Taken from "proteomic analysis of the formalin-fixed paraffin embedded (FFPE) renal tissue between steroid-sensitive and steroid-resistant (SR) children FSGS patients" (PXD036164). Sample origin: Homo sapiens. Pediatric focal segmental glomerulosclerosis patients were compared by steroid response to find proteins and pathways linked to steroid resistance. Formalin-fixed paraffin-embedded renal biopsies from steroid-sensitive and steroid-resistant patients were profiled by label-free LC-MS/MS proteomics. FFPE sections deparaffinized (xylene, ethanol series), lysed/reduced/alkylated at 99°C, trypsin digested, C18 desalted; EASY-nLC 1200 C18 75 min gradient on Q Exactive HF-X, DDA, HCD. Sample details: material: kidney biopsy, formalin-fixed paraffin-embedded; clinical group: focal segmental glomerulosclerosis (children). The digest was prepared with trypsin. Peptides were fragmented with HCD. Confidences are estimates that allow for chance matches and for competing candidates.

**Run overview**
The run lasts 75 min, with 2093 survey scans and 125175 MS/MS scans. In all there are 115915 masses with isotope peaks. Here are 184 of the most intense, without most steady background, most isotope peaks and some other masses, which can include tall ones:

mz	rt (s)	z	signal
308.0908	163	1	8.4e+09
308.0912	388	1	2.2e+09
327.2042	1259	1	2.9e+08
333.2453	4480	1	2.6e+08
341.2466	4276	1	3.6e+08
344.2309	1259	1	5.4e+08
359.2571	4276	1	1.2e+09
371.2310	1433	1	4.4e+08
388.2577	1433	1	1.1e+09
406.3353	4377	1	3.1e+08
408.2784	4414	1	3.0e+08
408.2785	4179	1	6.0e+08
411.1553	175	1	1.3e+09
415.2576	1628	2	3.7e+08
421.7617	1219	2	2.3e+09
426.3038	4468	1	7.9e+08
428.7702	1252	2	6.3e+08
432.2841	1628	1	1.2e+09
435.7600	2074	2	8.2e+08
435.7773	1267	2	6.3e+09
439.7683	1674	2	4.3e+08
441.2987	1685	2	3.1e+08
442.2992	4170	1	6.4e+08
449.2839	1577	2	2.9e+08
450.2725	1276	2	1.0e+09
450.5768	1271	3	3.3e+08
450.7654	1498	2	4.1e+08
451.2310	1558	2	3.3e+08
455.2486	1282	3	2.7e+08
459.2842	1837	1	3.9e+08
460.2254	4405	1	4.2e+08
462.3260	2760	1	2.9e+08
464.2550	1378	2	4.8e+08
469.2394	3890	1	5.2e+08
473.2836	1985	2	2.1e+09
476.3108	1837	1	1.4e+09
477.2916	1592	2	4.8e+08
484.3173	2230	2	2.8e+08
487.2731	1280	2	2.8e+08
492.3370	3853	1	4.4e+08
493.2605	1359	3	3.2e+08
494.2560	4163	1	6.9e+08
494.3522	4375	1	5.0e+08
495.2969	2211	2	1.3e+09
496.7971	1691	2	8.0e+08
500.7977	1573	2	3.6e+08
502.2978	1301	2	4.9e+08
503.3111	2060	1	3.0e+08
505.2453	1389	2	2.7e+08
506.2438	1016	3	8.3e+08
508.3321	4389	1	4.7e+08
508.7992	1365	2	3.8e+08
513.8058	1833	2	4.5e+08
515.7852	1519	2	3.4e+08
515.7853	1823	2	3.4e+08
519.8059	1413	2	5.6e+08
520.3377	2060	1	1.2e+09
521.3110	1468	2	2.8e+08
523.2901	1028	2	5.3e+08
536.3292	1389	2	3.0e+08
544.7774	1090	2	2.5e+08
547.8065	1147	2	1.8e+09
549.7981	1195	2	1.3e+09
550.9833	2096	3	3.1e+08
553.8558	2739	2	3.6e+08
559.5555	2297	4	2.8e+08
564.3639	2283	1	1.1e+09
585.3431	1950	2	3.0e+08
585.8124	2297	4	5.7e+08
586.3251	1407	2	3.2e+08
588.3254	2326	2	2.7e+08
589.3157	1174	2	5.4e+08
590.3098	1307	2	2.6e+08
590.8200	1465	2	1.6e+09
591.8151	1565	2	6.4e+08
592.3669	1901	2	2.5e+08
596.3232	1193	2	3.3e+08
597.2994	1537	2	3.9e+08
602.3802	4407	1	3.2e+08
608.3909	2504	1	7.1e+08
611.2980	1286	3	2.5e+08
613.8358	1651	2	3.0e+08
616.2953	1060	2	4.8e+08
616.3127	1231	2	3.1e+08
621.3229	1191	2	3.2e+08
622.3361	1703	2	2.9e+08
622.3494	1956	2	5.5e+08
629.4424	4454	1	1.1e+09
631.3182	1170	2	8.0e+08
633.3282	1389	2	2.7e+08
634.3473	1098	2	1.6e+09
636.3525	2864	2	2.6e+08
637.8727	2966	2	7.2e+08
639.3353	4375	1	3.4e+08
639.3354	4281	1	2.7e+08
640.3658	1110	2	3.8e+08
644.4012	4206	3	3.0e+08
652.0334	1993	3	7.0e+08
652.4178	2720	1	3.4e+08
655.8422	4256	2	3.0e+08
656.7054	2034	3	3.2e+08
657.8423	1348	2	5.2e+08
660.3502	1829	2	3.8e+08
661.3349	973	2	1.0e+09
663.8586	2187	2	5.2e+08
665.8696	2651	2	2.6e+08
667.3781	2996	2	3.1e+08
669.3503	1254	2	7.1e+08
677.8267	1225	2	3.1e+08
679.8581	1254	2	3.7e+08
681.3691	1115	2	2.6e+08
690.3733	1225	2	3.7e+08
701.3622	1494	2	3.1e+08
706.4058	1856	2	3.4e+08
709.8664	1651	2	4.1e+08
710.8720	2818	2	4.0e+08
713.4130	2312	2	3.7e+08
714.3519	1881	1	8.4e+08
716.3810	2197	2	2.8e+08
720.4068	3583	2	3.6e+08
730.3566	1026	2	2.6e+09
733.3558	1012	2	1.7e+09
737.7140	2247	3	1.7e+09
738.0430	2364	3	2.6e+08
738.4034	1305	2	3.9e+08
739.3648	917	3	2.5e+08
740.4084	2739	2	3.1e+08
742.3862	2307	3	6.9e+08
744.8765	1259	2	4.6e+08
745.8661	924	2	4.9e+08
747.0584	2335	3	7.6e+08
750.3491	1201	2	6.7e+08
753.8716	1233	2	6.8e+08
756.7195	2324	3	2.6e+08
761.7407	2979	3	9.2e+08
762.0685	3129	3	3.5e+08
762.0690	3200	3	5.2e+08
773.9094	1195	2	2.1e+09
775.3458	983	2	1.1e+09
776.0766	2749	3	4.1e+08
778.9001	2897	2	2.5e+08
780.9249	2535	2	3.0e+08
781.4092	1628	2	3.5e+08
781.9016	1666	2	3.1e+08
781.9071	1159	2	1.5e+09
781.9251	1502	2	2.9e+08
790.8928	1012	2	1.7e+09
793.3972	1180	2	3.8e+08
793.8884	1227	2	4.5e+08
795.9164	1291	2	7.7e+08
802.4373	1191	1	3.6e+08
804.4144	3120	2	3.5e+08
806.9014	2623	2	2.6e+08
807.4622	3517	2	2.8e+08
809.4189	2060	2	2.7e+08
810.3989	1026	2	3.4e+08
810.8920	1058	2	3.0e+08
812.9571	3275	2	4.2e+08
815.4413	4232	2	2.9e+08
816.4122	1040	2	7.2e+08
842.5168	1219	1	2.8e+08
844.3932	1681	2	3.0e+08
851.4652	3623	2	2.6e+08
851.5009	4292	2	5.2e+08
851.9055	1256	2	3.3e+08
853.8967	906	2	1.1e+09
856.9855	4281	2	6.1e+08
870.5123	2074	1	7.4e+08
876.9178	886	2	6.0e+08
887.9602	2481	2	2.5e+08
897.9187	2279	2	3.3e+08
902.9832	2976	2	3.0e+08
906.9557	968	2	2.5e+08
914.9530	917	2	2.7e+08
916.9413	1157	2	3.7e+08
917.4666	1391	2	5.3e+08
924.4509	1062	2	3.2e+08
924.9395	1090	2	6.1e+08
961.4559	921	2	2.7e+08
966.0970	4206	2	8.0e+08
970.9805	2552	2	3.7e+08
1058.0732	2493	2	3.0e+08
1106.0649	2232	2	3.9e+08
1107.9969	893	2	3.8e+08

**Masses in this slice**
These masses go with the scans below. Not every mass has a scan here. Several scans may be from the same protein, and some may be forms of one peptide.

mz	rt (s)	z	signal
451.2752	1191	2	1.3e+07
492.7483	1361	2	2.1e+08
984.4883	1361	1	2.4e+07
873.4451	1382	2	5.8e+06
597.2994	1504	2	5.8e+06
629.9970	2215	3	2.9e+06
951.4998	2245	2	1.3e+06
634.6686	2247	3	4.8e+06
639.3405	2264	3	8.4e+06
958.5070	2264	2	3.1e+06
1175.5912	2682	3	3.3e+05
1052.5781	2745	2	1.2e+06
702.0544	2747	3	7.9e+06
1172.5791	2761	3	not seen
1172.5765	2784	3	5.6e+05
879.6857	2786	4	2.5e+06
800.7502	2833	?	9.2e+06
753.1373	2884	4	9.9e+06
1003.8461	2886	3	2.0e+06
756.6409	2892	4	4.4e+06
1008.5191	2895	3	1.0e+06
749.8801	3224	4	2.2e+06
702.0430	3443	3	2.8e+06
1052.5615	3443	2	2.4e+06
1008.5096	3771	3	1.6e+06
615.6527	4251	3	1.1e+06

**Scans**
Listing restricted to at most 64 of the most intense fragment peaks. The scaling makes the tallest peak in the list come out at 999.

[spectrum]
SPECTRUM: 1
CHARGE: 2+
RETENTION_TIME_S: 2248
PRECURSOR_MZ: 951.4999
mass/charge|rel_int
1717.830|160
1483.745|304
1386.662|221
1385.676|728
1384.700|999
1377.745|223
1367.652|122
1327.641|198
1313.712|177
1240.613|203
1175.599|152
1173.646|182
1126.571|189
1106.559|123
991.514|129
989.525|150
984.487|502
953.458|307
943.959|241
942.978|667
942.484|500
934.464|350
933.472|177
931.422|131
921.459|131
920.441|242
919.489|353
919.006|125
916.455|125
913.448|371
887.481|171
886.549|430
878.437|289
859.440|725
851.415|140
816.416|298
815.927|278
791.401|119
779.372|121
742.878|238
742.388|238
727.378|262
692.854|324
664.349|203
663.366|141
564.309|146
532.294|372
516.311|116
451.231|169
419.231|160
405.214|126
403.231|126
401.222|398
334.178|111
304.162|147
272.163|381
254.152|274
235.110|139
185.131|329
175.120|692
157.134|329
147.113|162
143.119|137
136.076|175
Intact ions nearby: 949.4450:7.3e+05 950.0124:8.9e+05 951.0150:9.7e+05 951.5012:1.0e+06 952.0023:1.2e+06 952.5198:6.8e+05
Peak annotations: 175.120 [y1]; 304.162 [y2]; 451.231 [y3]; 564.309 [y4]; 727.378 [y5]; 913.448 [y7]; 984.487 [y8]; 1126.571 [y9]; 1240.613 [y10]; 1327.641 [y11]; 1384.700 [y12]; 692.854 [y12^2]; 1483.745 [y13]; 742.388 [y13^2]; 815.927 [y14^2]; 1717.830 [y15]; 859.440 [y15^2]; 185.131 [b2]; 272.163 [b3]; 419.231 [b4]; 989.525 [b10]; 1175.599 [b12]; 1367.652 [y12-NH3]; 254.152 [b3-H2O]; 401.222 [b4-H2O]; 791.401 [b15-NH3^2]; 157.134 [a2]; 942.484 [p-H2O^2]; 942.978 [p-NH3^2]; 235.110 [internal SF]; 334.178 [internal SFV]; 136.076 [Imm-Y]
Candidate peptides:
* AISFVGSNK[+14.0157]AGEYIFER: 85%
Protein: Methylmalonate-semialdehyde/malonate-semialdehyde dehydrogenase [acylating], mitochondrial (ALDH6A1, Q02252)

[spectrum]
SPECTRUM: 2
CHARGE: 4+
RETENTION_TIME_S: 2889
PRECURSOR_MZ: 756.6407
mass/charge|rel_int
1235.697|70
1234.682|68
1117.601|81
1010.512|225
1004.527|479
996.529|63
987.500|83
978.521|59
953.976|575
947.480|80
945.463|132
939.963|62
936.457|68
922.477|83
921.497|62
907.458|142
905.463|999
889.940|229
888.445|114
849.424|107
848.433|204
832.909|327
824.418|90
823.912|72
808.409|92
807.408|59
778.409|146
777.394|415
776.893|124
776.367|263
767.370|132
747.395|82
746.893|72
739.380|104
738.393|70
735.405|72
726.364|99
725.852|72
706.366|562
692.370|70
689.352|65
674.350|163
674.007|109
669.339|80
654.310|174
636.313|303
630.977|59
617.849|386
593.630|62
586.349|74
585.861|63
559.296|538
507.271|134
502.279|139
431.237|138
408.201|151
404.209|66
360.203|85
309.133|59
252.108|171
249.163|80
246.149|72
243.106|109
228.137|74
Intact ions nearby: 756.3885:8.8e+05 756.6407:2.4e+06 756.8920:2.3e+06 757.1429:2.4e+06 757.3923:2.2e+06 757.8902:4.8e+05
Peak annotations: 360.203 [y3]; 431.237 [y4]; 502.279 [y5]; 559.296 [y6]; 706.366 [y7]; 777.394 [y8]; 848.433 [y9]; 905.463 [y10]; 1004.527 [y11]; 1117.601 [y12]; 252.108 [b2]; 309.133 [b3]; 408.201 [b4]; 507.271 [b5]; 654.310 [b6]; 725.852 [b13^2]; 776.367 [b14^2]; 832.909 [b15^2]; 889.940 [b16^2]; 593.630 [b16^3]; 953.976 [b17^2]; 636.313 [b17^3]; 1010.512 [b18^2]; 674.007 [b18^3]; 689.352 [y7-NH3]; 888.445 [y10-NH3]; 987.500 [y11-NH3]; 778.409 [y16-H2O^2]; 978.521 [y19-NH3^2]; 767.370 [b14-H2O^2]; 823.912 [b15-H2O^2]; 945.463 [b17-NH3^2]; 228.137 [internal LN]; 824.418 [b15-H2O^2+i]
Candidate peptides:
* NHGVVM[+15.9949]PDANK[+28.0313]ENTLNQLVGAAFGAAGQR: 80%
Protein: Methylmalonate-semialdehyde/malonate-semialdehyde dehydrogenase [acylating], mitochondrial (ALDH6A1, Q02252), if the peptide is right

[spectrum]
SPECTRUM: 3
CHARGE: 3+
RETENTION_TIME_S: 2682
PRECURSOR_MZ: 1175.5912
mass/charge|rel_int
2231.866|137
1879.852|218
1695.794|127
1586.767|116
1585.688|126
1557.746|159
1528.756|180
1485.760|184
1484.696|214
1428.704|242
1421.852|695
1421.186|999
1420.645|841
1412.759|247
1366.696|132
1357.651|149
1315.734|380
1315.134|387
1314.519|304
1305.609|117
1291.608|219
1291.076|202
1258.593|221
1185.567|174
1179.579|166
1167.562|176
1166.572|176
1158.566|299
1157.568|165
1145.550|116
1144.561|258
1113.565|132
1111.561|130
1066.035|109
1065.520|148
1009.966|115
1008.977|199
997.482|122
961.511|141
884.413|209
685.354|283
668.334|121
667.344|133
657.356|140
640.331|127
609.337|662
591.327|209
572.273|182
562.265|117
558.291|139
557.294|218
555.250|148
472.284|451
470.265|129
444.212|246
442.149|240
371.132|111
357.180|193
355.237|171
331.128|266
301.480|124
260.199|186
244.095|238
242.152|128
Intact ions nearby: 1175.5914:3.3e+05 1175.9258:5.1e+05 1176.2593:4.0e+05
Peak annotations: 260.199 [y2]; 472.284 [y4]; 609.337 [y5]; 884.413 [y7]; 997.482 [y8]; 1144.561 [y9]; 1258.593 [y10]; 1357.651 [y11]; 1428.704 [y12]; 1557.746 [y13]; 1879.852 [y16]; 1008.977 [y17^2]; 1065.520 [y18^2]; 355.237 [b3]; 470.265 [b4]; 557.294 [b5]; 685.354 [b7]; 591.327 [y5-H2O]; 1113.565 [y19-NH3^2]; 667.344 [b7-H2O]; 668.334 [b7-NH3]; 657.356 [a7]; 331.128 [internal QDS]; 357.180 [internal LQD]; 444.212 [internal LQDS]
Candidate peptides:
* LLQDSGAPDGTLNIIHGQHEAVNFIC[+57.0215]DHPDIK: 99%
Protein: Methylmalonate-semialdehyde/malonate-semialdehyde dehydrogenase [acylating], mitochondrial (ALDH6A1, Q02252)

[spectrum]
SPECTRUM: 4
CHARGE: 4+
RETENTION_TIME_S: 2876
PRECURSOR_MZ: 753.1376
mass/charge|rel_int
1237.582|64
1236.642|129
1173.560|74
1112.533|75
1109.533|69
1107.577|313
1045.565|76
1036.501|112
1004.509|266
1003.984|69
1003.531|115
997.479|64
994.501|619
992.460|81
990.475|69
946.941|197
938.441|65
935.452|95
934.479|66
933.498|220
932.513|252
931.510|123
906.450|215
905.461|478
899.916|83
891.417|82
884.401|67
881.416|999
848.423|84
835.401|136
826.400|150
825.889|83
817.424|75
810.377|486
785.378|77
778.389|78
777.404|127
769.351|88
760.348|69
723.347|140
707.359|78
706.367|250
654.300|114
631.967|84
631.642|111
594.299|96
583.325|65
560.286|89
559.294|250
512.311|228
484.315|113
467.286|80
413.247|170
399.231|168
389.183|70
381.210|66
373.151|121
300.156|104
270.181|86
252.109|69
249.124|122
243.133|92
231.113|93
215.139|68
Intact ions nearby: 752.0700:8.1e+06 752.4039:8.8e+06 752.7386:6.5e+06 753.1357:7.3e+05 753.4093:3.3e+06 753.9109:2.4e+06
Peak annotations: no ion series assigned
Candidate peptides: not identified

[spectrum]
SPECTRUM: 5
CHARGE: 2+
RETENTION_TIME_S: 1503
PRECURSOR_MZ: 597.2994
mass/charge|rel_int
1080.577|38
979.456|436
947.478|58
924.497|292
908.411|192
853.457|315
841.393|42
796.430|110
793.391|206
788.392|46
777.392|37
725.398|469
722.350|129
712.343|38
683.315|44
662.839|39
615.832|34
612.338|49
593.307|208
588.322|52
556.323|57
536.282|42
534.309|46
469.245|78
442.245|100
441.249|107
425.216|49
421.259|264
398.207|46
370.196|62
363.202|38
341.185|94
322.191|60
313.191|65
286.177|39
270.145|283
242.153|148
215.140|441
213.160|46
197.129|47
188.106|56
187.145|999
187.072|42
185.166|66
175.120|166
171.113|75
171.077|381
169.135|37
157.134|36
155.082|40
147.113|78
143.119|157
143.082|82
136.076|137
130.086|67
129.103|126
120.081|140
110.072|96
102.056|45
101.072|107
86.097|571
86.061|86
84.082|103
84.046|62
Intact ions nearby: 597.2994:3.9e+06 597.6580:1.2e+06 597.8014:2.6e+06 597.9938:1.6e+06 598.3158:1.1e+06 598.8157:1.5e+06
Peak annotations: 175.120 [y1]; 322.191 [y2]; 421.259 [y3]; 536.282 [y4]; 593.307 [y5]; 722.350 [y6]; 793.391 [y7]; 908.411 [y8]; 979.456 [y9]; 215.140 [b2]; 286.177 [b3]; 197.129 [b2-H2O]; 187.145 [a2]; 187.072 [internal AD]; 84.046 [Imm-E-H2O]; 86.097 [Imm-L/I]; 102.056 [Imm-E]; 120.081 [Imm-F]
Candidate peptides:
* TLADAEGDVFR: 99%
Protein: Methylmalonate-semialdehyde/malonate-semialdehyde dehydrogenase [acylating], mitochondrial (ALDH6A1, Q02252)

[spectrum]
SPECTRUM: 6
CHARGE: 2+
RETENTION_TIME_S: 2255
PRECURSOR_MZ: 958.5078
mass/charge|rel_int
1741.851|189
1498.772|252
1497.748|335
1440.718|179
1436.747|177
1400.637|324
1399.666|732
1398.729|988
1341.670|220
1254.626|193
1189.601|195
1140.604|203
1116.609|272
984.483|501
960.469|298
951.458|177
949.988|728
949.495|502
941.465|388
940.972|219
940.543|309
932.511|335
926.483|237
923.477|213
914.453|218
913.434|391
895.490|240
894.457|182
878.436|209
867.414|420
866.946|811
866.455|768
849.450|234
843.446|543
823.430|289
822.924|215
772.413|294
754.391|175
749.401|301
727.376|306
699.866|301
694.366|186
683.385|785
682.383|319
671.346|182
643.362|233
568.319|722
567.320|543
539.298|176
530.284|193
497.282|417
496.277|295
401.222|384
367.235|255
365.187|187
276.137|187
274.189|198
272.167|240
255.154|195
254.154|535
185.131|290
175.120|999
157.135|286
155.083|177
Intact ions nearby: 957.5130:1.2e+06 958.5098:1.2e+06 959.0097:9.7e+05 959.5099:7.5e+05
Against scan 1, this peptide measures about 14.02 Da heavier. Recurring here: scan 1's b2, y1, y5, y7 and y8. Moved by the same mass: that scan's b12 to 1189.601, y9 to 1140.604, y10 to 1254.626, y11 to 1341.670, y12 to 1398.729.
Peak annotations: 175.120 [y1]; 727.376 [y5]; 913.434 [y7]; 984.483 [y8]; 1140.604 [y9]; 1254.626 [y10]; 1341.670 [y11]; 671.346 [y11^2]; 1398.729 [y12]; 699.866 [y12^2]; 1497.748 [y13]; 749.401 [y13^2]; 822.924 [y14^2]; 866.455 [y15^2]; 185.131 [b2]; 932.511 [b9]; 1189.601 [b12]; 1741.851 [b16]; 914.453 [y16-NH3^2]; 254.154 [b3-H2O]; 401.222 [b4-H2O]; 157.135 [a2]; 949.495 [p-H2O^2]; 949.988 [p-NH3^2]; 823.430 [y14^2+i]
Candidate peptides:
* AISFVGSNK[+28.0313]AGEYIFER: 90%
Protein: Methylmalonate-semialdehyde/malonate-semialdehyde dehydrogenase [acylating], mitochondrial (ALDH6A1, Q02252)

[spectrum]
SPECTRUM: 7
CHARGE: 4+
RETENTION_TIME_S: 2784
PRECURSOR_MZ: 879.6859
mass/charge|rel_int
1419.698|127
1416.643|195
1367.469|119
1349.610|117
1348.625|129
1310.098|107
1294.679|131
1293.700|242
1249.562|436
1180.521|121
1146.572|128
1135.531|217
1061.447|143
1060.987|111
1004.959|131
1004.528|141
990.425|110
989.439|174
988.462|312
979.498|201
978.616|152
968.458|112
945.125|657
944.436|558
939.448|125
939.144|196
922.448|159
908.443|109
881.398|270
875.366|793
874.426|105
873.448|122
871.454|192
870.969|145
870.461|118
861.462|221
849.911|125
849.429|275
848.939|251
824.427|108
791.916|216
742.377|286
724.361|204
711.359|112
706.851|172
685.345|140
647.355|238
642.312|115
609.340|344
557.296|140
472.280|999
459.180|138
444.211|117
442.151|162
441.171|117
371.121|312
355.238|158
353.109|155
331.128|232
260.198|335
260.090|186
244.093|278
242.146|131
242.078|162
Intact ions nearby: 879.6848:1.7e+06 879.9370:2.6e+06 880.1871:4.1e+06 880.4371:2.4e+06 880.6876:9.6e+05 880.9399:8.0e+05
Peak annotations: 260.198 [y2]; 472.280 [y4]; 609.340 [y5]; 724.361 [y6]; 875.366 [y7]; 988.462 [y8]; 1135.531 [y9]; 1249.562 [y10]; 1348.625 [y11]; 1060.987 [y18^2]; 944.436 [y25^3]; 355.238 [b3]; 557.296 [b5]; 685.345 [b7]; 242.078 [internal DSG-H2O]; 260.090 [internal DSG]; 331.128 [internal QDS]; 444.211 [internal LQDS]
Candidate peptides:
* LLQDSGAPDGTLNIIHGQHEAVNFIC[+47.9847]DHPDIK: 40%
Protein: Methylmalonate-semialdehyde/malonate-semialdehyde dehydrogenase [acylating], mitochondrial (ALDH6A1, Q02252), if the peptide is right

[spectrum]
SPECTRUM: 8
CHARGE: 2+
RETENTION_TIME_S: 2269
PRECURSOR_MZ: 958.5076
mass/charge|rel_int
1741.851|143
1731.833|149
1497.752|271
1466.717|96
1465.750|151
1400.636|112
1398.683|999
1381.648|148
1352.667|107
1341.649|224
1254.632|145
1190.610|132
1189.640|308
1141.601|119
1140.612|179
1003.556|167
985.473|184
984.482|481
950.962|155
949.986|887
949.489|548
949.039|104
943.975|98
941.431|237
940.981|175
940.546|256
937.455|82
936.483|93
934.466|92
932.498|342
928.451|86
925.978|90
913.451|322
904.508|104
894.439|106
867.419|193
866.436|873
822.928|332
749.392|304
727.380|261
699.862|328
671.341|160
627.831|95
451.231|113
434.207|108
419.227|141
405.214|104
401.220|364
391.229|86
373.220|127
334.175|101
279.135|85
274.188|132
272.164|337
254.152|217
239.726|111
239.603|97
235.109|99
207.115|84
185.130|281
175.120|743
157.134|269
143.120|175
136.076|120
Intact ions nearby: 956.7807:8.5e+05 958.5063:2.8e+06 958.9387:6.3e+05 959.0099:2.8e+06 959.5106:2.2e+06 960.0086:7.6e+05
Same precursor as scan 6 and at about the same time. Shared peaks include scan 6's y9, y10, y11^2, y12^2, y13, y13^2, y14^2 and y15^2.
Peak annotations: 175.120 [y1]; 451.231 [y3]; 727.380 [y5]; 913.451 [y7]; 984.482 [y8]; 1140.612 [y9]; 1254.632 [y10]; 627.831 [y10^2]; 671.341 [y11^2]; 1398.683 [y12]; 699.862 [y12^2]; 1497.752 [y13]; 749.392 [y13^2]; 822.928 [y14^2]; 866.436 [y15^2]; 185.130 [b2]; 272.164 [b3]; 419.227 [b4]; 1003.556 [b10]; 1189.640 [b12]; 1352.667 [b13]; 1465.750 [b14]; 1741.851 [b16]; 434.207 [y3-NH3]; 1381.648 [y12-NH3]; 254.152 [b3-H2O]; 401.220 [b4-H2O]; 157.134 [a2]; 949.489 [p-H2O^2]; 949.986 [p-NH3^2]; 207.115 [internal SF-CO]; 235.109 [internal SF]; 334.175 [internal SFV]; 136.076 [Imm-Y]
Candidate peptides:
* AISFVGSNK[+28.0313]AGEYIFER: 90%
Protein: Methylmalonate-semialdehyde/malonate-semialdehyde dehydrogenase [acylating], mitochondrial (ALDH6A1, Q02252)

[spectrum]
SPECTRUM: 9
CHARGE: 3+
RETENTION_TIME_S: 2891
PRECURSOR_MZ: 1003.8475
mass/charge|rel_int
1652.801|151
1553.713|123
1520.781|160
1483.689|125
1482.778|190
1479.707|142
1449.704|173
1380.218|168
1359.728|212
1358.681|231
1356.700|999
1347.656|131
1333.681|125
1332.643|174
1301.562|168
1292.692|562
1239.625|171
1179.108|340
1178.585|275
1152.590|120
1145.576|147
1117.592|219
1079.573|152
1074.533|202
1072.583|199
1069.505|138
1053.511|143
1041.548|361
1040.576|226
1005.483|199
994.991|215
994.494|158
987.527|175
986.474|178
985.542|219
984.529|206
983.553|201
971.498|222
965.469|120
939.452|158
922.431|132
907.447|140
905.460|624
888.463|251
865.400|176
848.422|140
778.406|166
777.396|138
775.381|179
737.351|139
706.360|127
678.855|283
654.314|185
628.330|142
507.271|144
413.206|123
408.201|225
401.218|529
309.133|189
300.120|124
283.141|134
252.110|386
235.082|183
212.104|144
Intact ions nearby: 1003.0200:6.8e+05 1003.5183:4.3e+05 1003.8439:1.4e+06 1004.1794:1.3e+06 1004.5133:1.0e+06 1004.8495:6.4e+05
Peak annotations: 706.360 [y7]; 777.396 [y8]; 848.422 [y9]; 905.460 [y10]; 1117.592 [y12]; 1359.728 [y14]; 1072.583 [y21^2]; 1178.585 [y23^2]; 252.110 [b2]; 309.133 [b3]; 408.201 [b4]; 507.271 [b5]; 654.314 [b6]; 1152.590 [b22^2]; 778.406 [y16-H2O^2]; 971.498 [y19-NH3^2]; 235.082 [b2-NH3]; 994.494 [b18-H2O^2]; 994.991 [b18-NH3^2]
Candidate peptides:
* NHGVVM[+15.9949]PDANK[+14.0157]ENTLNQLVGAAFGAAGQR: 25%
* NHGVVM[+15.9949]PDANKE[+14.0157]NTLNQLVGAAFGAAGQR: 10%
Protein: Methylmalonate-semialdehyde/malonate-semialdehyde dehydrogenase [acylating], mitochondrial (ALDH6A1, Q02252), if the peptide is right

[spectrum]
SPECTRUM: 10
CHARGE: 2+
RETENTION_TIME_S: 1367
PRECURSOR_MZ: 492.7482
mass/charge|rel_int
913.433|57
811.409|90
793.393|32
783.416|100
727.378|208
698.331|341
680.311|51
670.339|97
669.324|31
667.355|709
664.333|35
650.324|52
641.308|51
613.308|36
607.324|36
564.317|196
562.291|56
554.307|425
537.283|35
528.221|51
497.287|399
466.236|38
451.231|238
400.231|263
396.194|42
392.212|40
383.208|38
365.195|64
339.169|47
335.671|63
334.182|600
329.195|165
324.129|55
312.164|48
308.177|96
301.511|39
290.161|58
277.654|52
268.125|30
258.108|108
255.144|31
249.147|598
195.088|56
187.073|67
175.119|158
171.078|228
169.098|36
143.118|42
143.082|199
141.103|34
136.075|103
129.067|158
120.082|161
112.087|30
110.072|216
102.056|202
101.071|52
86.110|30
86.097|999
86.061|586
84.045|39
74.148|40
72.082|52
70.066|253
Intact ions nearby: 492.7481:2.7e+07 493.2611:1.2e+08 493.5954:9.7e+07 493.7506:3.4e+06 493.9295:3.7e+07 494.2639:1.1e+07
Against scan 1, the neutral mass is about 917.50 Da lighter. The peaks in common include that scan's y1, y3, y4, y5 and y7.
Peak annotations: 175.119 [y1]; 451.231 [y3]; 564.317 [y4]; 727.378 [y5]; 913.433 [y7]; 129.067 [b2]; 258.108 [b3]; 101.071 [a2]; 84.045 [Imm-E-H2O]; 86.097 [Imm-L/I]; 102.056 [Imm-E]; 112.087 [Imm-R-NH3]; 120.082 [Imm-F]; 136.075 [Imm-Y]
Candidate peptides:
* AGEYIFER: 99%
Protein: Methylmalonate-semialdehyde/malonate-semialdehyde dehydrogenase [acylating], mitochondrial (ALDH6A1, Q02252)

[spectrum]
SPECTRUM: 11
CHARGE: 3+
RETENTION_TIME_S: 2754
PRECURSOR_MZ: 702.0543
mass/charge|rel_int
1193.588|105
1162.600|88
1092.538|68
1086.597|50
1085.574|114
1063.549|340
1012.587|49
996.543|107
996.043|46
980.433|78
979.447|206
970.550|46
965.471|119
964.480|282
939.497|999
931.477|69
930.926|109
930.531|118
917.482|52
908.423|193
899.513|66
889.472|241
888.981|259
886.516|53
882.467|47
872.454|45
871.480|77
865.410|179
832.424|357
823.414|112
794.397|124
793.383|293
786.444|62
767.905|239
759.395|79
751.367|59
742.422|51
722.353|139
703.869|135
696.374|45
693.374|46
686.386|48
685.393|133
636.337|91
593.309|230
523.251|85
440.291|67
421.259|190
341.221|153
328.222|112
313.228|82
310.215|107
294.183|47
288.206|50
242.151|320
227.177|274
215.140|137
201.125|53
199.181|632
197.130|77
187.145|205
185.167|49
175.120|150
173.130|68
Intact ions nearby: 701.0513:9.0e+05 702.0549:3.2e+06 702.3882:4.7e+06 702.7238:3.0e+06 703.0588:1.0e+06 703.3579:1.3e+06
Against scan 5, the neutral mass is about 910.56 Da heavier. The peaks in common include that scan's y1, y3, y5, y6, y7, y8 and y9.
Peak annotations: 175.120 [y1]; 421.259 [y3]; 593.309 [y5]; 722.353 [y6]; 793.383 [y7]; 908.423 [y8]; 979.447 [y9]; 1092.538 [y10]; 1193.588 [y11]; 703.869 [y13^2]; 767.905 [y14^2]; 832.424 [y15^2]; 888.981 [y16^2]; 939.497 [y17^2]; 996.043 [y18^2]; 227.177 [b2]; 328.222 [b3]; 1012.587 [b9]; 759.395 [y14-NH3^2]; 823.414 [y15-H2O^2]; 310.215 [b3-H2O]; 199.181 [a2]; 696.374 [p-NH3^3]; 187.145 [internal IT-CO]; 197.130 [internal IT-H2O]; 215.140 [internal IT]; 996.543 [y18^2+i]
Candidate peptides:
* LITLEQGK[+28.0313]TLADAEGDVFR: 85%
Protein: Methylmalonate-semialdehyde/malonate-semialdehyde dehydrogenase [acylating], mitochondrial (ALDH6A1, Q02252)

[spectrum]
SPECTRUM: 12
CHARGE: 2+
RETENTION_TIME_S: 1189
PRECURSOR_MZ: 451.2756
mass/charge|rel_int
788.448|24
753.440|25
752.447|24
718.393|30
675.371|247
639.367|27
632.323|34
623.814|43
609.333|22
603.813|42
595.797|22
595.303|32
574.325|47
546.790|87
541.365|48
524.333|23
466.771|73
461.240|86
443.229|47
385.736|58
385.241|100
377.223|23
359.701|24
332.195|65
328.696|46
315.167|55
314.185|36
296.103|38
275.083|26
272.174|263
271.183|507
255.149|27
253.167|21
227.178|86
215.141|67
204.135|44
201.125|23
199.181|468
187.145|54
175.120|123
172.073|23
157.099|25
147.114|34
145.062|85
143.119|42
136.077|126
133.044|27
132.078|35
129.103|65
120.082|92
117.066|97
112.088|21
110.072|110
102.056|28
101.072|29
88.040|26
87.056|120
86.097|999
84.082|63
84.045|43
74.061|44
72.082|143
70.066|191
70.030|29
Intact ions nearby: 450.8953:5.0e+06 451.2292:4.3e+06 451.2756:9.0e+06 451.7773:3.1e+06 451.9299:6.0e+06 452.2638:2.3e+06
Peak annotations: 147.114 [y1]; 204.135 [y2]; 332.195 [y3]; 461.240 [y4]; 574.325 [y5]; 675.371 [y6]; 788.448 [y7]; 227.178 [b2]; 129.103 [y1-H2O]; 314.185 [y3-H2O]; 315.167 [y3-NH3]; 443.229 [y4-H2O]; 199.181 [a2]; 74.061 [Imm-T]; 84.045 [Imm-E-H2O]; 84.082 [Imm-K-NH3]; 86.097 [Imm-L/I]; 101.072 [Imm-Q]; 102.056 [Imm-E]
Candidate peptides:
* LITLEQGK: 99%
Protein: Methylmalonate-semialdehyde/malonate-semialdehyde dehydrogenase [acylating], mitochondrial (ALDH6A1, Q02252)

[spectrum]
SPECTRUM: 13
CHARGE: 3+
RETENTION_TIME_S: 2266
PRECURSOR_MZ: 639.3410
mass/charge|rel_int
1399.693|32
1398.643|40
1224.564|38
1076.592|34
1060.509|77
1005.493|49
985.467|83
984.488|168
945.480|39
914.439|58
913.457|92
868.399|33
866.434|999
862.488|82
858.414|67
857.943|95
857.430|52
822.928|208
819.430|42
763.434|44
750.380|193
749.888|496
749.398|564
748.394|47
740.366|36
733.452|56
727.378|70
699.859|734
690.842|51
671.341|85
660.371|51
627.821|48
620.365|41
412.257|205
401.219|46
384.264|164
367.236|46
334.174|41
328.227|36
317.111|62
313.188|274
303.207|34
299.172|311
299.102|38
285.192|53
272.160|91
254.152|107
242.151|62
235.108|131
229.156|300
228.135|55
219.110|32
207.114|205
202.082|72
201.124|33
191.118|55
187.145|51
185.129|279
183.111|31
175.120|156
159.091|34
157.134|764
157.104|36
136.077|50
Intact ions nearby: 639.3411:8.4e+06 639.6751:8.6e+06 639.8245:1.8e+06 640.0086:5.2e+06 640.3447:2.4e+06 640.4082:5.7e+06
The same neutral mass as scan 6, in a different charge state and at about the same time. Shared peaks include scan 6's b2, y1, y5, y8, y11^2, y12^2, y13^2 and y14^2.
Peak annotations: 175.120 [y1]; 727.378 [y5]; 913.457 [y7]; 984.488 [y8]; 627.821 [y10^2]; 671.341 [y11^2]; 699.859 [y12^2]; 749.398 [y13^2]; 822.928 [y14^2]; 866.434 [y15^2]; 185.129 [b2]; 272.160 [b3]; 690.842 [y12-H2O^2]; 857.430 [y15-H2O^2]; 254.152 [b3-H2O]; 401.219 [b4-H2O]; 157.134 [a2]; 201.124 [internal IS]; 202.082 [internal SN]; 207.114 [internal SF-CO]; 235.108 [internal SF]; 285.192 [internal K[+28.0313]AG]; 136.077 [Imm-Y]
Candidate peptides:
* AISFVGSNK[+28.0313]AGEYIFER: 85%
Protein: Methylmalonate-semialdehyde/malonate-semialdehyde dehydrogenase [acylating], mitochondrial (ALDH6A1, Q02252)

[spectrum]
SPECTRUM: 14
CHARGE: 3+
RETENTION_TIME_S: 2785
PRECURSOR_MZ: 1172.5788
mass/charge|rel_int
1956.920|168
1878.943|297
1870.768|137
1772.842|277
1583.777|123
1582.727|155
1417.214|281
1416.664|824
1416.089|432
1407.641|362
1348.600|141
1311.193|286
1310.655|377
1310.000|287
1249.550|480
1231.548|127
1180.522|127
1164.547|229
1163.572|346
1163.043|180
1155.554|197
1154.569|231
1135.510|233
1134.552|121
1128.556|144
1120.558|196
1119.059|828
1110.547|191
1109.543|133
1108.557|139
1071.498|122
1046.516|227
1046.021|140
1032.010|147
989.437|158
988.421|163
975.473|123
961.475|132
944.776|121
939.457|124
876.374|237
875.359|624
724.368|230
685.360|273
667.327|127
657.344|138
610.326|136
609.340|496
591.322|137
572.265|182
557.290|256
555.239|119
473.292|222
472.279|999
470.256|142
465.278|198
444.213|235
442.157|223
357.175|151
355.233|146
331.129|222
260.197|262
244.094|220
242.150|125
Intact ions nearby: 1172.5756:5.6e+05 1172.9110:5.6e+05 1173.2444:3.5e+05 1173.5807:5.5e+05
Peak annotations: 260.197 [y2]; 472.279 [y4]; 609.340 [y5]; 724.368 [y6]; 875.359 [y7]; 988.421 [y8]; 1135.510 [y9]; 1249.550 [y10]; 1348.600 [y11]; 355.233 [b3]; 470.256 [b4]; 557.290 [b5]; 685.360 [b7]; 591.322 [y5-H2O]; 1231.548 [y10-H2O]; 1407.641 [y25-NH3^2]; 357.175 [internal LQD]
Candidate peptides:
* LLQDSGAPDGTLNIIHGQHEAVNFIC[+47.9847]DHPDIK: 40%
Protein: Methylmalonate-semialdehyde/malonate-semialdehyde dehydrogenase [acylating], mitochondrial (ALDH6A1, Q02252), if the peptide is right

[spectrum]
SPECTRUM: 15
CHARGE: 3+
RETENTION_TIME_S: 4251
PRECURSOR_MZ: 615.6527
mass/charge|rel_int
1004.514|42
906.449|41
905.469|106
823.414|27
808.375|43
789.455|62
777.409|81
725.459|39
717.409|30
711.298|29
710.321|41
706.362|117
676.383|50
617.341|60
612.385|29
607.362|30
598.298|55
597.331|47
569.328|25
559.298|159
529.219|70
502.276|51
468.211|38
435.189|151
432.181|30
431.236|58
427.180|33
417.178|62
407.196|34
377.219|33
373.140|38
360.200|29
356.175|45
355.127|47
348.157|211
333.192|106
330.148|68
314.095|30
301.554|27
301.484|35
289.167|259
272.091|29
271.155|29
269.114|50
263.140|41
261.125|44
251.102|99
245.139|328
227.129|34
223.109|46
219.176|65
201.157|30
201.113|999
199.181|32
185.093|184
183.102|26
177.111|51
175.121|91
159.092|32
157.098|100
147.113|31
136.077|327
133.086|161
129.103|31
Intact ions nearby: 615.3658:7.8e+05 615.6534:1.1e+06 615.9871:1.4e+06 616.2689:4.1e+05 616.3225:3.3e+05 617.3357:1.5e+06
Peak annotations: 175.121 [y1]; 360.200 [y3]; 431.236 [y4]; 502.276 [y5]; 559.298 [y6]; 706.362 [y7]; 777.409 [y8]; 905.469 [y10]; 1004.514 [y11]; 272.091 [b2]; 373.140 [b3]; 355.127 [b3-H2O]; 468.211 [b4-H2O]; 710.321 [b6-H2O]; 711.298 [b6-NH3]; 823.414 [b7-H2O]
Candidate peptides:
* [+27.9949]-ENTLNQLVGAAFGAAGQR: 90%
Protein: Methylmalonate-semialdehyde/malonate-semialdehyde dehydrogenase [acylating], mitochondrial (ALDH6A1, Q02252)

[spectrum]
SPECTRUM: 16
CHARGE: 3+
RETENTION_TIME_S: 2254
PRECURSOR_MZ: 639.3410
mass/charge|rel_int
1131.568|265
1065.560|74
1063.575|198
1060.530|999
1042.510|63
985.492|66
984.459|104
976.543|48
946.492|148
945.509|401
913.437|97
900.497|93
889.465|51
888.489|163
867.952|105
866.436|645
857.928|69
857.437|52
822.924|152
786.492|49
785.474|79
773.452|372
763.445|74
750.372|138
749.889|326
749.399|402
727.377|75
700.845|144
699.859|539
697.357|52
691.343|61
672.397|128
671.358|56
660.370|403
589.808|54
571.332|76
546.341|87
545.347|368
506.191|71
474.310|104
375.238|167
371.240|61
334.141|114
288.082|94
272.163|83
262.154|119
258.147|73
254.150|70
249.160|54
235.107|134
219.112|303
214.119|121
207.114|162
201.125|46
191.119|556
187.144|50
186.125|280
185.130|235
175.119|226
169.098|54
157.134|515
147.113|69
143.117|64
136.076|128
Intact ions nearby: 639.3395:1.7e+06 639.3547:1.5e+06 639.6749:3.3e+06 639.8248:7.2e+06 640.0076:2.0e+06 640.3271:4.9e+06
The same precursor as scan 13 and at about the same time. Shared peaks include that scan's b3, y1, y5, y7, y12^2, y13^2, y14^2 and y15^2.
Peak annotations: 175.119 [y1]; 727.377 [y5]; 913.437 [y7]; 984.459 [y8]; 699.859 [y12^2]; 749.399 [y13^2]; 822.924 [y14^2]; 866.436 [y15^2]; 185.130 [b2]; 272.163 [b3]; 691.343 [y12-NH3^2]; 857.437 [y15-H2O^2]; 857.928 [y15-NH3^2]; 254.150 [b3-H2O]; 157.134 [a2]; 136.076 [Imm-Y]
Candidate peptides:
* AISFVGSNK[+28.0313]AGEYIFER: 80%
Protein: Methylmalonate-semialdehyde/malonate-semialdehyde dehydrogenase [acylating], mitochondrial (ALDH6A1, Q02252), if the peptide is right

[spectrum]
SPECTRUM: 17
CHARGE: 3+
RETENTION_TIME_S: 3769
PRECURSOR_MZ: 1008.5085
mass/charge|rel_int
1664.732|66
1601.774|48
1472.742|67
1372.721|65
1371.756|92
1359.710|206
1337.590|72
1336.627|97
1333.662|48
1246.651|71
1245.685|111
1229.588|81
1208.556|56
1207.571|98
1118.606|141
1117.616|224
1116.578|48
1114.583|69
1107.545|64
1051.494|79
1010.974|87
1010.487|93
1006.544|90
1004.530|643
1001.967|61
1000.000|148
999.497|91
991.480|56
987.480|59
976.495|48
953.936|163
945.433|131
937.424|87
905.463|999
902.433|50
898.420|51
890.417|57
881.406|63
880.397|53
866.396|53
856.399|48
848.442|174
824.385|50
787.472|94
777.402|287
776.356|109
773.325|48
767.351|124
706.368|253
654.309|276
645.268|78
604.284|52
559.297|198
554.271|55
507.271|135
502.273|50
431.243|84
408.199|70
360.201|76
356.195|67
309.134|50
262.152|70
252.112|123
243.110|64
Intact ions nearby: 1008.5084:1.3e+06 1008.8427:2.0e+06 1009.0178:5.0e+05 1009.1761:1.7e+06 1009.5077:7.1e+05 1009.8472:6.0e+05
Relative to scan 15, this peptide measures about 1178.57 Da heavier. Recurring here: scan 15's y3, y4, y5, y6, y7, y8, y10 and y11.
Peak annotations: 360.201 [y3]; 431.243 [y4]; 502.273 [y5]; 559.297 [y6]; 706.368 [y7]; 777.402 [y8]; 848.442 [y9]; 905.463 [y10]; 1004.530 [y11]; 1117.616 [y12]; 1245.685 [y13]; 1359.710 [y14]; 252.112 [b2]; 309.134 [b3]; 408.199 [b4]; 507.271 [b5]; 654.309 [b6]; 866.396 [b8]; 937.424 [b9]; 1207.571 [b11]; 604.284 [b11^2]; 1336.627 [b12]; 776.356 [b14^2]; 953.936 [b17^2]; 1010.487 [b18^2]; 767.351 [b14-H2O^2]; 824.385 [b15-NH3^2]; 881.406 [b16-NH3^2]; 945.433 [b17-NH3^2]; 1001.967 [b18-NH3^2]; 1051.494 [b19-NH3^2]; 243.110 [internal NQ]; 356.195 [internal LNQ]
Candidate peptides:
* NHGVVM[+15.9949]PDANK[+27.9949]ENTLNQLVGAAFGAAGQR: 90%
Protein: Methylmalonate-semialdehyde/malonate-semialdehyde dehydrogenase [acylating], mitochondrial (ALDH6A1, Q02252)

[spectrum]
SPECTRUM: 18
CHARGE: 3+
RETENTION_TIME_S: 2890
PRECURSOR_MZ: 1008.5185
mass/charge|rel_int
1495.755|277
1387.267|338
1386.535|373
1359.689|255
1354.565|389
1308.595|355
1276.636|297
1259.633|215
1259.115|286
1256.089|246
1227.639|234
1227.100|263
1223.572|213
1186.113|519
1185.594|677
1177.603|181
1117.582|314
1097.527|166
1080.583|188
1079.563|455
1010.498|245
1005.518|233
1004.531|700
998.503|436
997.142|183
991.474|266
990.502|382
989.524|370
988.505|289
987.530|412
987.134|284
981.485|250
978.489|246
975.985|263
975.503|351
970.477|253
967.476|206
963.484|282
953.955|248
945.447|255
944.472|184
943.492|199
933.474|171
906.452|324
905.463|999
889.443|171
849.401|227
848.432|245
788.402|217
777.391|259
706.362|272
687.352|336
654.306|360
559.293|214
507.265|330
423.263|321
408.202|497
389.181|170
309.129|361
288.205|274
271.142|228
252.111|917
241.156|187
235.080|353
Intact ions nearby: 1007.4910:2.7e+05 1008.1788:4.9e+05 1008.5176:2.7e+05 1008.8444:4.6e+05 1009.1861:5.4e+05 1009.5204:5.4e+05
Same precursor as scan 17, but 15 min earlier. A modification may sit on another residue here, which would move the fragments between the two sites. The peaks in common include scan 17's b18^2, y6, y7, y8, y9, y10, y11 and y14.
Peak annotations: 559.293 [y6]; 706.362 [y7]; 777.391 [y8]; 848.432 [y9]; 905.463 [y10]; 1004.531 [y11]; 1359.689 [y14]; 1079.563 [y21^2]; 1185.594 [y23^2]; 1259.115 [y24^2]; 252.111 [b2]; 309.129 [b3]; 408.202 [b4]; 507.265 [b5]; 654.306 [b6]; 953.955 [b17^2]; 1010.498 [b18^2]; 235.080 [b2-NH3]; 687.352 [b7-CH4SO]; 945.447 [b17-NH3^2]
Candidate peptides:
* NHGVVM[+15.9949]PDANK[+28.0313]ENTLNQLVGAAFGAAGQR: 70%
Protein: Methylmalonate-semialdehyde/malonate-semialdehyde dehydrogenase [acylating], mitochondrial (ALDH6A1, Q02252), if the peptide is right

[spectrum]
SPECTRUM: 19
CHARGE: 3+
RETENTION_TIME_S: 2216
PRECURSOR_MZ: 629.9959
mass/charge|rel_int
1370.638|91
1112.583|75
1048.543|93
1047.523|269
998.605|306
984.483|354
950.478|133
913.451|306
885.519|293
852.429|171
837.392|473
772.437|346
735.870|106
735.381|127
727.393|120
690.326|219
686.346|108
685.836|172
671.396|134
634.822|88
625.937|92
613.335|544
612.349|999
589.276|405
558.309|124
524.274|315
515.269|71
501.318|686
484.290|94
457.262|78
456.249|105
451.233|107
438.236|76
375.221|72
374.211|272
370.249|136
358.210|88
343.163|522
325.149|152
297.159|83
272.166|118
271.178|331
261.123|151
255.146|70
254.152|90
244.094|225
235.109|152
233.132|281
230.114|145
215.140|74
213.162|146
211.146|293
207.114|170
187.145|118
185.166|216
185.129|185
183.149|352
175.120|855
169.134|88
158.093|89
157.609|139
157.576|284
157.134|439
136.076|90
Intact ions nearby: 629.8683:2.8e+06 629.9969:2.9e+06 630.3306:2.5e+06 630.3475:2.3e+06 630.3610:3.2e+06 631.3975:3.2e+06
Compared with scan 1, the neutral mass is about 14.02 Da lighter. Recurring here: that scan's b2, b3, y1, y3, y7 and y8. Moved by the same mass, divided by the ion's charge: scan 1's y12^2 to 685.836, y13^2 to 735.381, y15^2 to 852.429.
Peak annotations: 175.120 [y1]; 451.233 [y3]; 913.451 [y7]; 984.483 [y8]; 1112.583 [y9]; 685.836 [y12^2]; 735.381 [y13^2]; 852.429 [y15^2]; 185.129 [b2]; 272.166 [b3]; 158.093 [y1-NH3]; 254.152 [b3-H2O]; 157.134 [a2]; 136.076 [Imm-Y]
Candidate peptides:
* AISFVGSNKAGEYIFER: 99%
Protein: Methylmalonate-semialdehyde/malonate-semialdehyde dehydrogenase [acylating], mitochondrial (ALDH6A1, Q02252)
Probable second peptide in the scan: VIPLFTPQC[+57.0215]GK (2+, m/z 630.35): 213.162 [b2]; 589.276 [y5]; 690.326 [y6]; 837.392 [y7]; 950.478 [y8]

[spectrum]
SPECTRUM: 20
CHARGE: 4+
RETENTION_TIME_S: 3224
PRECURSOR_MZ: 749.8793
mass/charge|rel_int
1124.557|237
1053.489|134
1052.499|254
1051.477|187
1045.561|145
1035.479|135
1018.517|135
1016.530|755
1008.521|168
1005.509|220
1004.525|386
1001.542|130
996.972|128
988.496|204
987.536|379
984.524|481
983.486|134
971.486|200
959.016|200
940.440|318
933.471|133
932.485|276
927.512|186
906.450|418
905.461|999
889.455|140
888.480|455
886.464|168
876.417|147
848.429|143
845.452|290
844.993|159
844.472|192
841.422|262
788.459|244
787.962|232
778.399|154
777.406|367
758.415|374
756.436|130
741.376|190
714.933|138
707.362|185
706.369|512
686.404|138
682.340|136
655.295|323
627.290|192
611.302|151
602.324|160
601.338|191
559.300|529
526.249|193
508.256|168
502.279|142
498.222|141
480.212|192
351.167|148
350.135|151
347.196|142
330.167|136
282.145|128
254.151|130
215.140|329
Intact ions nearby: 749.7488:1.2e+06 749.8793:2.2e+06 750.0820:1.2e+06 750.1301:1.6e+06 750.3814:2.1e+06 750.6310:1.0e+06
Relative to scan 17, the neutral mass is about 27.02 Da lighter. Shared peaks include that scan's y5, y6, y7, y8, y9, y10 and y11. Moved by the same mass, divided by the ion's charge: scan 17's b17^2 to 940.440, b18^2 to 996.972.
Peak annotations: 502.279 [y5]; 559.300 [y6]; 706.369 [y7]; 777.406 [y8]; 848.429 [y9]; 905.461 [y10]; 1004.525 [y11]; 508.256 [b5]; 655.295 [b6]; 876.417 [b16^2]; 940.440 [b17^2]; 627.290 [b17^3]; 996.972 [b18^2]
Candidate peptides:
* N[+0.9840]HGVVM[+15.9949]PDANKENTLNQLVGAAFGAAGQR: 80%
Protein: Methylmalonate-semialdehyde/malonate-semialdehyde dehydrogenase [acylating], mitochondrial (ALDH6A1, Q02252), if the peptide is right

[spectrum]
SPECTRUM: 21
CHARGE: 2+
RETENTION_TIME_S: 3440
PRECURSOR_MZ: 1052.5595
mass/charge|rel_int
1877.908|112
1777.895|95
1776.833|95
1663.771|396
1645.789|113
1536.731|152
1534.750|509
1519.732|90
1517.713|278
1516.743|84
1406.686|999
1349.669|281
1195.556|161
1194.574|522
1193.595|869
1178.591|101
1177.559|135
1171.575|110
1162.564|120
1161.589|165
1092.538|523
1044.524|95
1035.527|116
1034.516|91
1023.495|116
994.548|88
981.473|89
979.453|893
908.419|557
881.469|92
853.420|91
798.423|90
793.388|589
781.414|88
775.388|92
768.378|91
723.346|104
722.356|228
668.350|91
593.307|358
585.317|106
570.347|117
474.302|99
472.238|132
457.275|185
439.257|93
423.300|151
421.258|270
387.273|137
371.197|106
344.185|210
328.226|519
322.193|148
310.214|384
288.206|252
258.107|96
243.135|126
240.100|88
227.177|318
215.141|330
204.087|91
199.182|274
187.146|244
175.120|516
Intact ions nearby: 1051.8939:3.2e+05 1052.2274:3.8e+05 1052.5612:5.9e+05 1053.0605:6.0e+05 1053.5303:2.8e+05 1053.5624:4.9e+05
The same neutral mass as scan 11, at another charge, but 11 min later. A modification may sit on another residue here, which would move the fragments between the two sites. Recurring here: that scan's y3, y5, y6, y7, y8, y9, y10 and y11.
Peak annotations: 175.120 [y1]; 322.193 [y2]; 421.258 [y3]; 593.307 [y5]; 722.356 [y6]; 793.388 [y7]; 908.419 [y8]; 979.453 [y9]; 1092.538 [y10]; 1193.595 [y11]; 1349.669 [y12]; 1406.686 [y13]; 1534.750 [y14]; 1663.771 [y15]; 1877.908 [y17]; 227.177 [b2]; 328.226 [b3]; 570.347 [b5]; 775.388 [y7-H2O]; 1516.743 [y14-H2O]; 1517.713 [y14-NH3]; 1645.789 [y15-H2O]; 310.214 [b3-H2O]; 423.300 [b4-H2O]; 994.548 [b9-H2O]; 199.182 [a2]; 187.146 [internal IT-CO]; 215.141 [internal IT]; 243.135 [internal LE]; 344.185 [internal TLE]; 371.197 [internal LEQ]
Candidate peptides:
* LITLEQGK[+27.9949]TLADAEGDVFR: 90%
Protein: Methylmalonate-semialdehyde/malonate-semialdehyde dehydrogenase [acylating], mitochondrial (ALDH6A1, Q02252)

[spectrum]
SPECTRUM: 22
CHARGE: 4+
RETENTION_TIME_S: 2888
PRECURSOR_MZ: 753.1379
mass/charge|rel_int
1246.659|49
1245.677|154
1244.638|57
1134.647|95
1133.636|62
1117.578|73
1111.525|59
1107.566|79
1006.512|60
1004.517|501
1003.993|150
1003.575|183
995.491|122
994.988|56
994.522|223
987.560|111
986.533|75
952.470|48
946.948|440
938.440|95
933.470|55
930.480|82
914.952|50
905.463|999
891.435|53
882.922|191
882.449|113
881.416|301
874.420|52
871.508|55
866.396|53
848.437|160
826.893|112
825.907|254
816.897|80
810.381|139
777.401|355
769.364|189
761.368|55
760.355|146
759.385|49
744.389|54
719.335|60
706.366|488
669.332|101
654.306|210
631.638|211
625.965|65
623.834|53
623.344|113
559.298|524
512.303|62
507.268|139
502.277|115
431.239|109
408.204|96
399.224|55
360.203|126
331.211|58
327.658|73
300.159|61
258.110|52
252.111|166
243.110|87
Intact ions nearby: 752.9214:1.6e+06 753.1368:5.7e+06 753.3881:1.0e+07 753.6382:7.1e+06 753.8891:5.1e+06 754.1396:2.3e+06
Relative to scan 17, this peptide measures about 13.98 Da lighter. Recurring here: that scan's y5, y6, y7, y8, y9, y10, y11 and y13. Shifted by that mass, divided by the ion's charge: that scan's b14^2 to 769.364, b17^2 to 946.948.
Peak annotations: 360.203 [y3]; 431.239 [y4]; 502.277 [y5]; 559.298 [y6]; 706.366 [y7]; 777.401 [y8]; 848.437 [y9]; 905.463 [y10]; 1004.517 [y11]; 1245.677 [y13]; 623.344 [y13^2]; 252.111 [b2]; 408.204 [b4]; 507.268 [b5]; 654.306 [b6]; 327.658 [b6^2]; 866.396 [b8]; 769.364 [b14^2]; 825.907 [b15^2]; 882.922 [b16^2]; 946.948 [b17^2]; 631.638 [b17^3]; 669.332 [b18^3]; 760.355 [b14-H2O^2]; 816.897 [b15-H2O^2]; 874.420 [b16-NH3^2]; 938.440 [b17-NH3^2]; 994.988 [b18-NH3^2]; 243.110 [internal NQ]; 995.491 [b18-NH3^2+i]
Candidate peptides:
* NHGVVM[+15.9949]PDANK[+14.0157]ENTLNQLVGAAFGAAGQR: 60%
* NHGVVM[+15.9949]PDANKE[+14.0157]NTLNQLVGAAFGAAGQR: 20%
Protein: Methylmalonate-semialdehyde/malonate-semialdehyde dehydrogenase [acylating], mitochondrial (ALDH6A1, Q02252), if the peptide is right

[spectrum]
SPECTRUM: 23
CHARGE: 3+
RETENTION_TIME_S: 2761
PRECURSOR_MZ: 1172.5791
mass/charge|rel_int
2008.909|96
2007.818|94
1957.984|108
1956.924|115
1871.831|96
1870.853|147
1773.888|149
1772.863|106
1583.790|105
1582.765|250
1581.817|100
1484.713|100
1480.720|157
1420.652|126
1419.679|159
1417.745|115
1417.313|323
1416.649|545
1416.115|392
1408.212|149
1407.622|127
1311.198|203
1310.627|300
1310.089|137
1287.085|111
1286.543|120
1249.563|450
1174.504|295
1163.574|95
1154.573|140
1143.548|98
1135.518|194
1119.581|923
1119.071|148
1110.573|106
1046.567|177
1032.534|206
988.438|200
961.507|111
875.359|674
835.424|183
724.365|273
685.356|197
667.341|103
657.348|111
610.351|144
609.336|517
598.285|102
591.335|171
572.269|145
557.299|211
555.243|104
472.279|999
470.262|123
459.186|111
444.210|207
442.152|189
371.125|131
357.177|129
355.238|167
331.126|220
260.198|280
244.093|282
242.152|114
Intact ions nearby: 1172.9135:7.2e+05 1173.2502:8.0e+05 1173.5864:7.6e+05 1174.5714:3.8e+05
Peak annotations: 260.198 [y2]; 472.279 [y4]; 609.336 [y5]; 724.365 [y6]; 875.359 [y7]; 988.438 [y8]; 1135.518 [y9]; 1249.563 [y10]; 1419.679 [y12]; 1870.853 [y16]; 355.238 [b3]; 470.262 [b4]; 557.299 [b5]; 685.356 [b7]; 591.335 [y5-H2O]; 667.341 [b7-H2O]; 331.126 [internal QDS]; 357.177 [internal LQD]; 444.210 [internal LQDS]; 598.285 [internal PDGTLN]
Candidate peptides:
* LLQDSGAPDGTLNIIHGQHEAVNFIC[+47.9847]DHPDIK: 40%
Protein: Methylmalonate-semialdehyde/malonate-semialdehyde dehydrogenase [acylating], mitochondrial (ALDH6A1, Q02252), if the peptide is right

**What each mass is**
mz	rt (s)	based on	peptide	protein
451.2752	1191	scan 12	LITLEQGK	ALDH6A1
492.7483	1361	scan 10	AGEYIFER	ALDH6A1
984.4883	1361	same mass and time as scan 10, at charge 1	AGEYIFER	ALDH6A1
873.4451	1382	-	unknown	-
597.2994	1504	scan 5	TLADAEGDVFR	ALDH6A1
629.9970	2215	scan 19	AISFVGSNKAGEYIFER	ALDH6A1
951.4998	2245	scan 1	AISFVGSNK[+14.0157]AGEYIFER	ALDH6A1
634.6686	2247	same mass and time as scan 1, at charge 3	AISFVGSNK[+14.0157]AGEYIFER	ALDH6A1
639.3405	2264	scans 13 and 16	AISFVGSNK[+28.0313]AGEYIFER	ALDH6A1
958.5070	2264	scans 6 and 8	AISFVGSNK[+28.0313]AGEYIFER	ALDH6A1
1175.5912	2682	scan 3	LLQDSGAPDGTLNIIHGQHEAVNFIC[+57.0215]DHPDIK	ALDH6A1
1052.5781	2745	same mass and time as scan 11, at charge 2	LITLEQGK[+28.0313]TLADAEGDVFR	ALDH6A1
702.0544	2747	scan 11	LITLEQGK[+28.0313]TLADAEGDVFR	ALDH6A1
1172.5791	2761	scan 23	LLQDSGAPDGTLNIIHGQHEAVNFIC[+47.9847]DHPDIK (only a guess)	ALDH6A1, if the peptide is right
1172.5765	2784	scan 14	LLQDSGAPDGTLNIIHGQHEAVNFIC[+47.9847]DHPDIK (only a guess)	ALDH6A1, if the peptide is right
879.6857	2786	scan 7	LLQDSGAPDGTLNIIHGQHEAVNFIC[+47.9847]DHPDIK (only a guess)	ALDH6A1, if the peptide is right
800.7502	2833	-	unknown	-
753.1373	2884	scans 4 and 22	NHGVVM[+15.9949]PDANK[+14.0157]ENTLNQLVGAAFGAAGQR (uncertain)	ALDH6A1, if the peptide is right
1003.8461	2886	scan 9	NHGVVM[+15.9949]PDANK[+14.0157]ENTLNQLVGAAFGAAGQR (only a guess)	ALDH6A1, if the peptide is right
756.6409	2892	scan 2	NHGVVM[+15.9949]PDANK[+28.0313]ENTLNQLVGAAFGAAGQR (uncertain)	ALDH6A1, if the peptide is right
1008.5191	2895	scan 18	NHGVVM[+15.9949]PDANK[+28.0313]ENTLNQLVGAAFGAAGQR (uncertain)	ALDH6A1, if the peptide is right
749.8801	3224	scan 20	N[+0.9840]HGVVM[+15.9949]PDANKENTLNQLVGAAFGAAGQR (uncertain)	ALDH6A1, if the peptide is right
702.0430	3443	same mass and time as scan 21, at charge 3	LITLEQGK[+27.9949]TLADAEGDVFR	ALDH6A1
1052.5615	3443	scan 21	LITLEQGK[+27.9949]TLADAEGDVFR	ALDH6A1
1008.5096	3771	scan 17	NHGVVM[+15.9949]PDANK[+27.9949]ENTLNQLVGAAFGAAGQR	ALDH6A1
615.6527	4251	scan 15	[+27.9949]-ENTLNQLVGAAFGAAGQR	ALDH6A1

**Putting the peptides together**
- Scans 1, 3, 5, 6, 8, 10, 11, 12, 13, 15, 17, 19 and 21: 8 peptides of Methylmalonate-semialdehyde/malonate-semialdehyde dehydrogenase [acylating], mitochondrial (ALDH6A1, Q02252). These scans cover residues 122-140, 224-272 and 288-316 of its 535 residues. Scans 2, 7, 9, 14, 16, 18, 20, 22 and 23 may belong here too.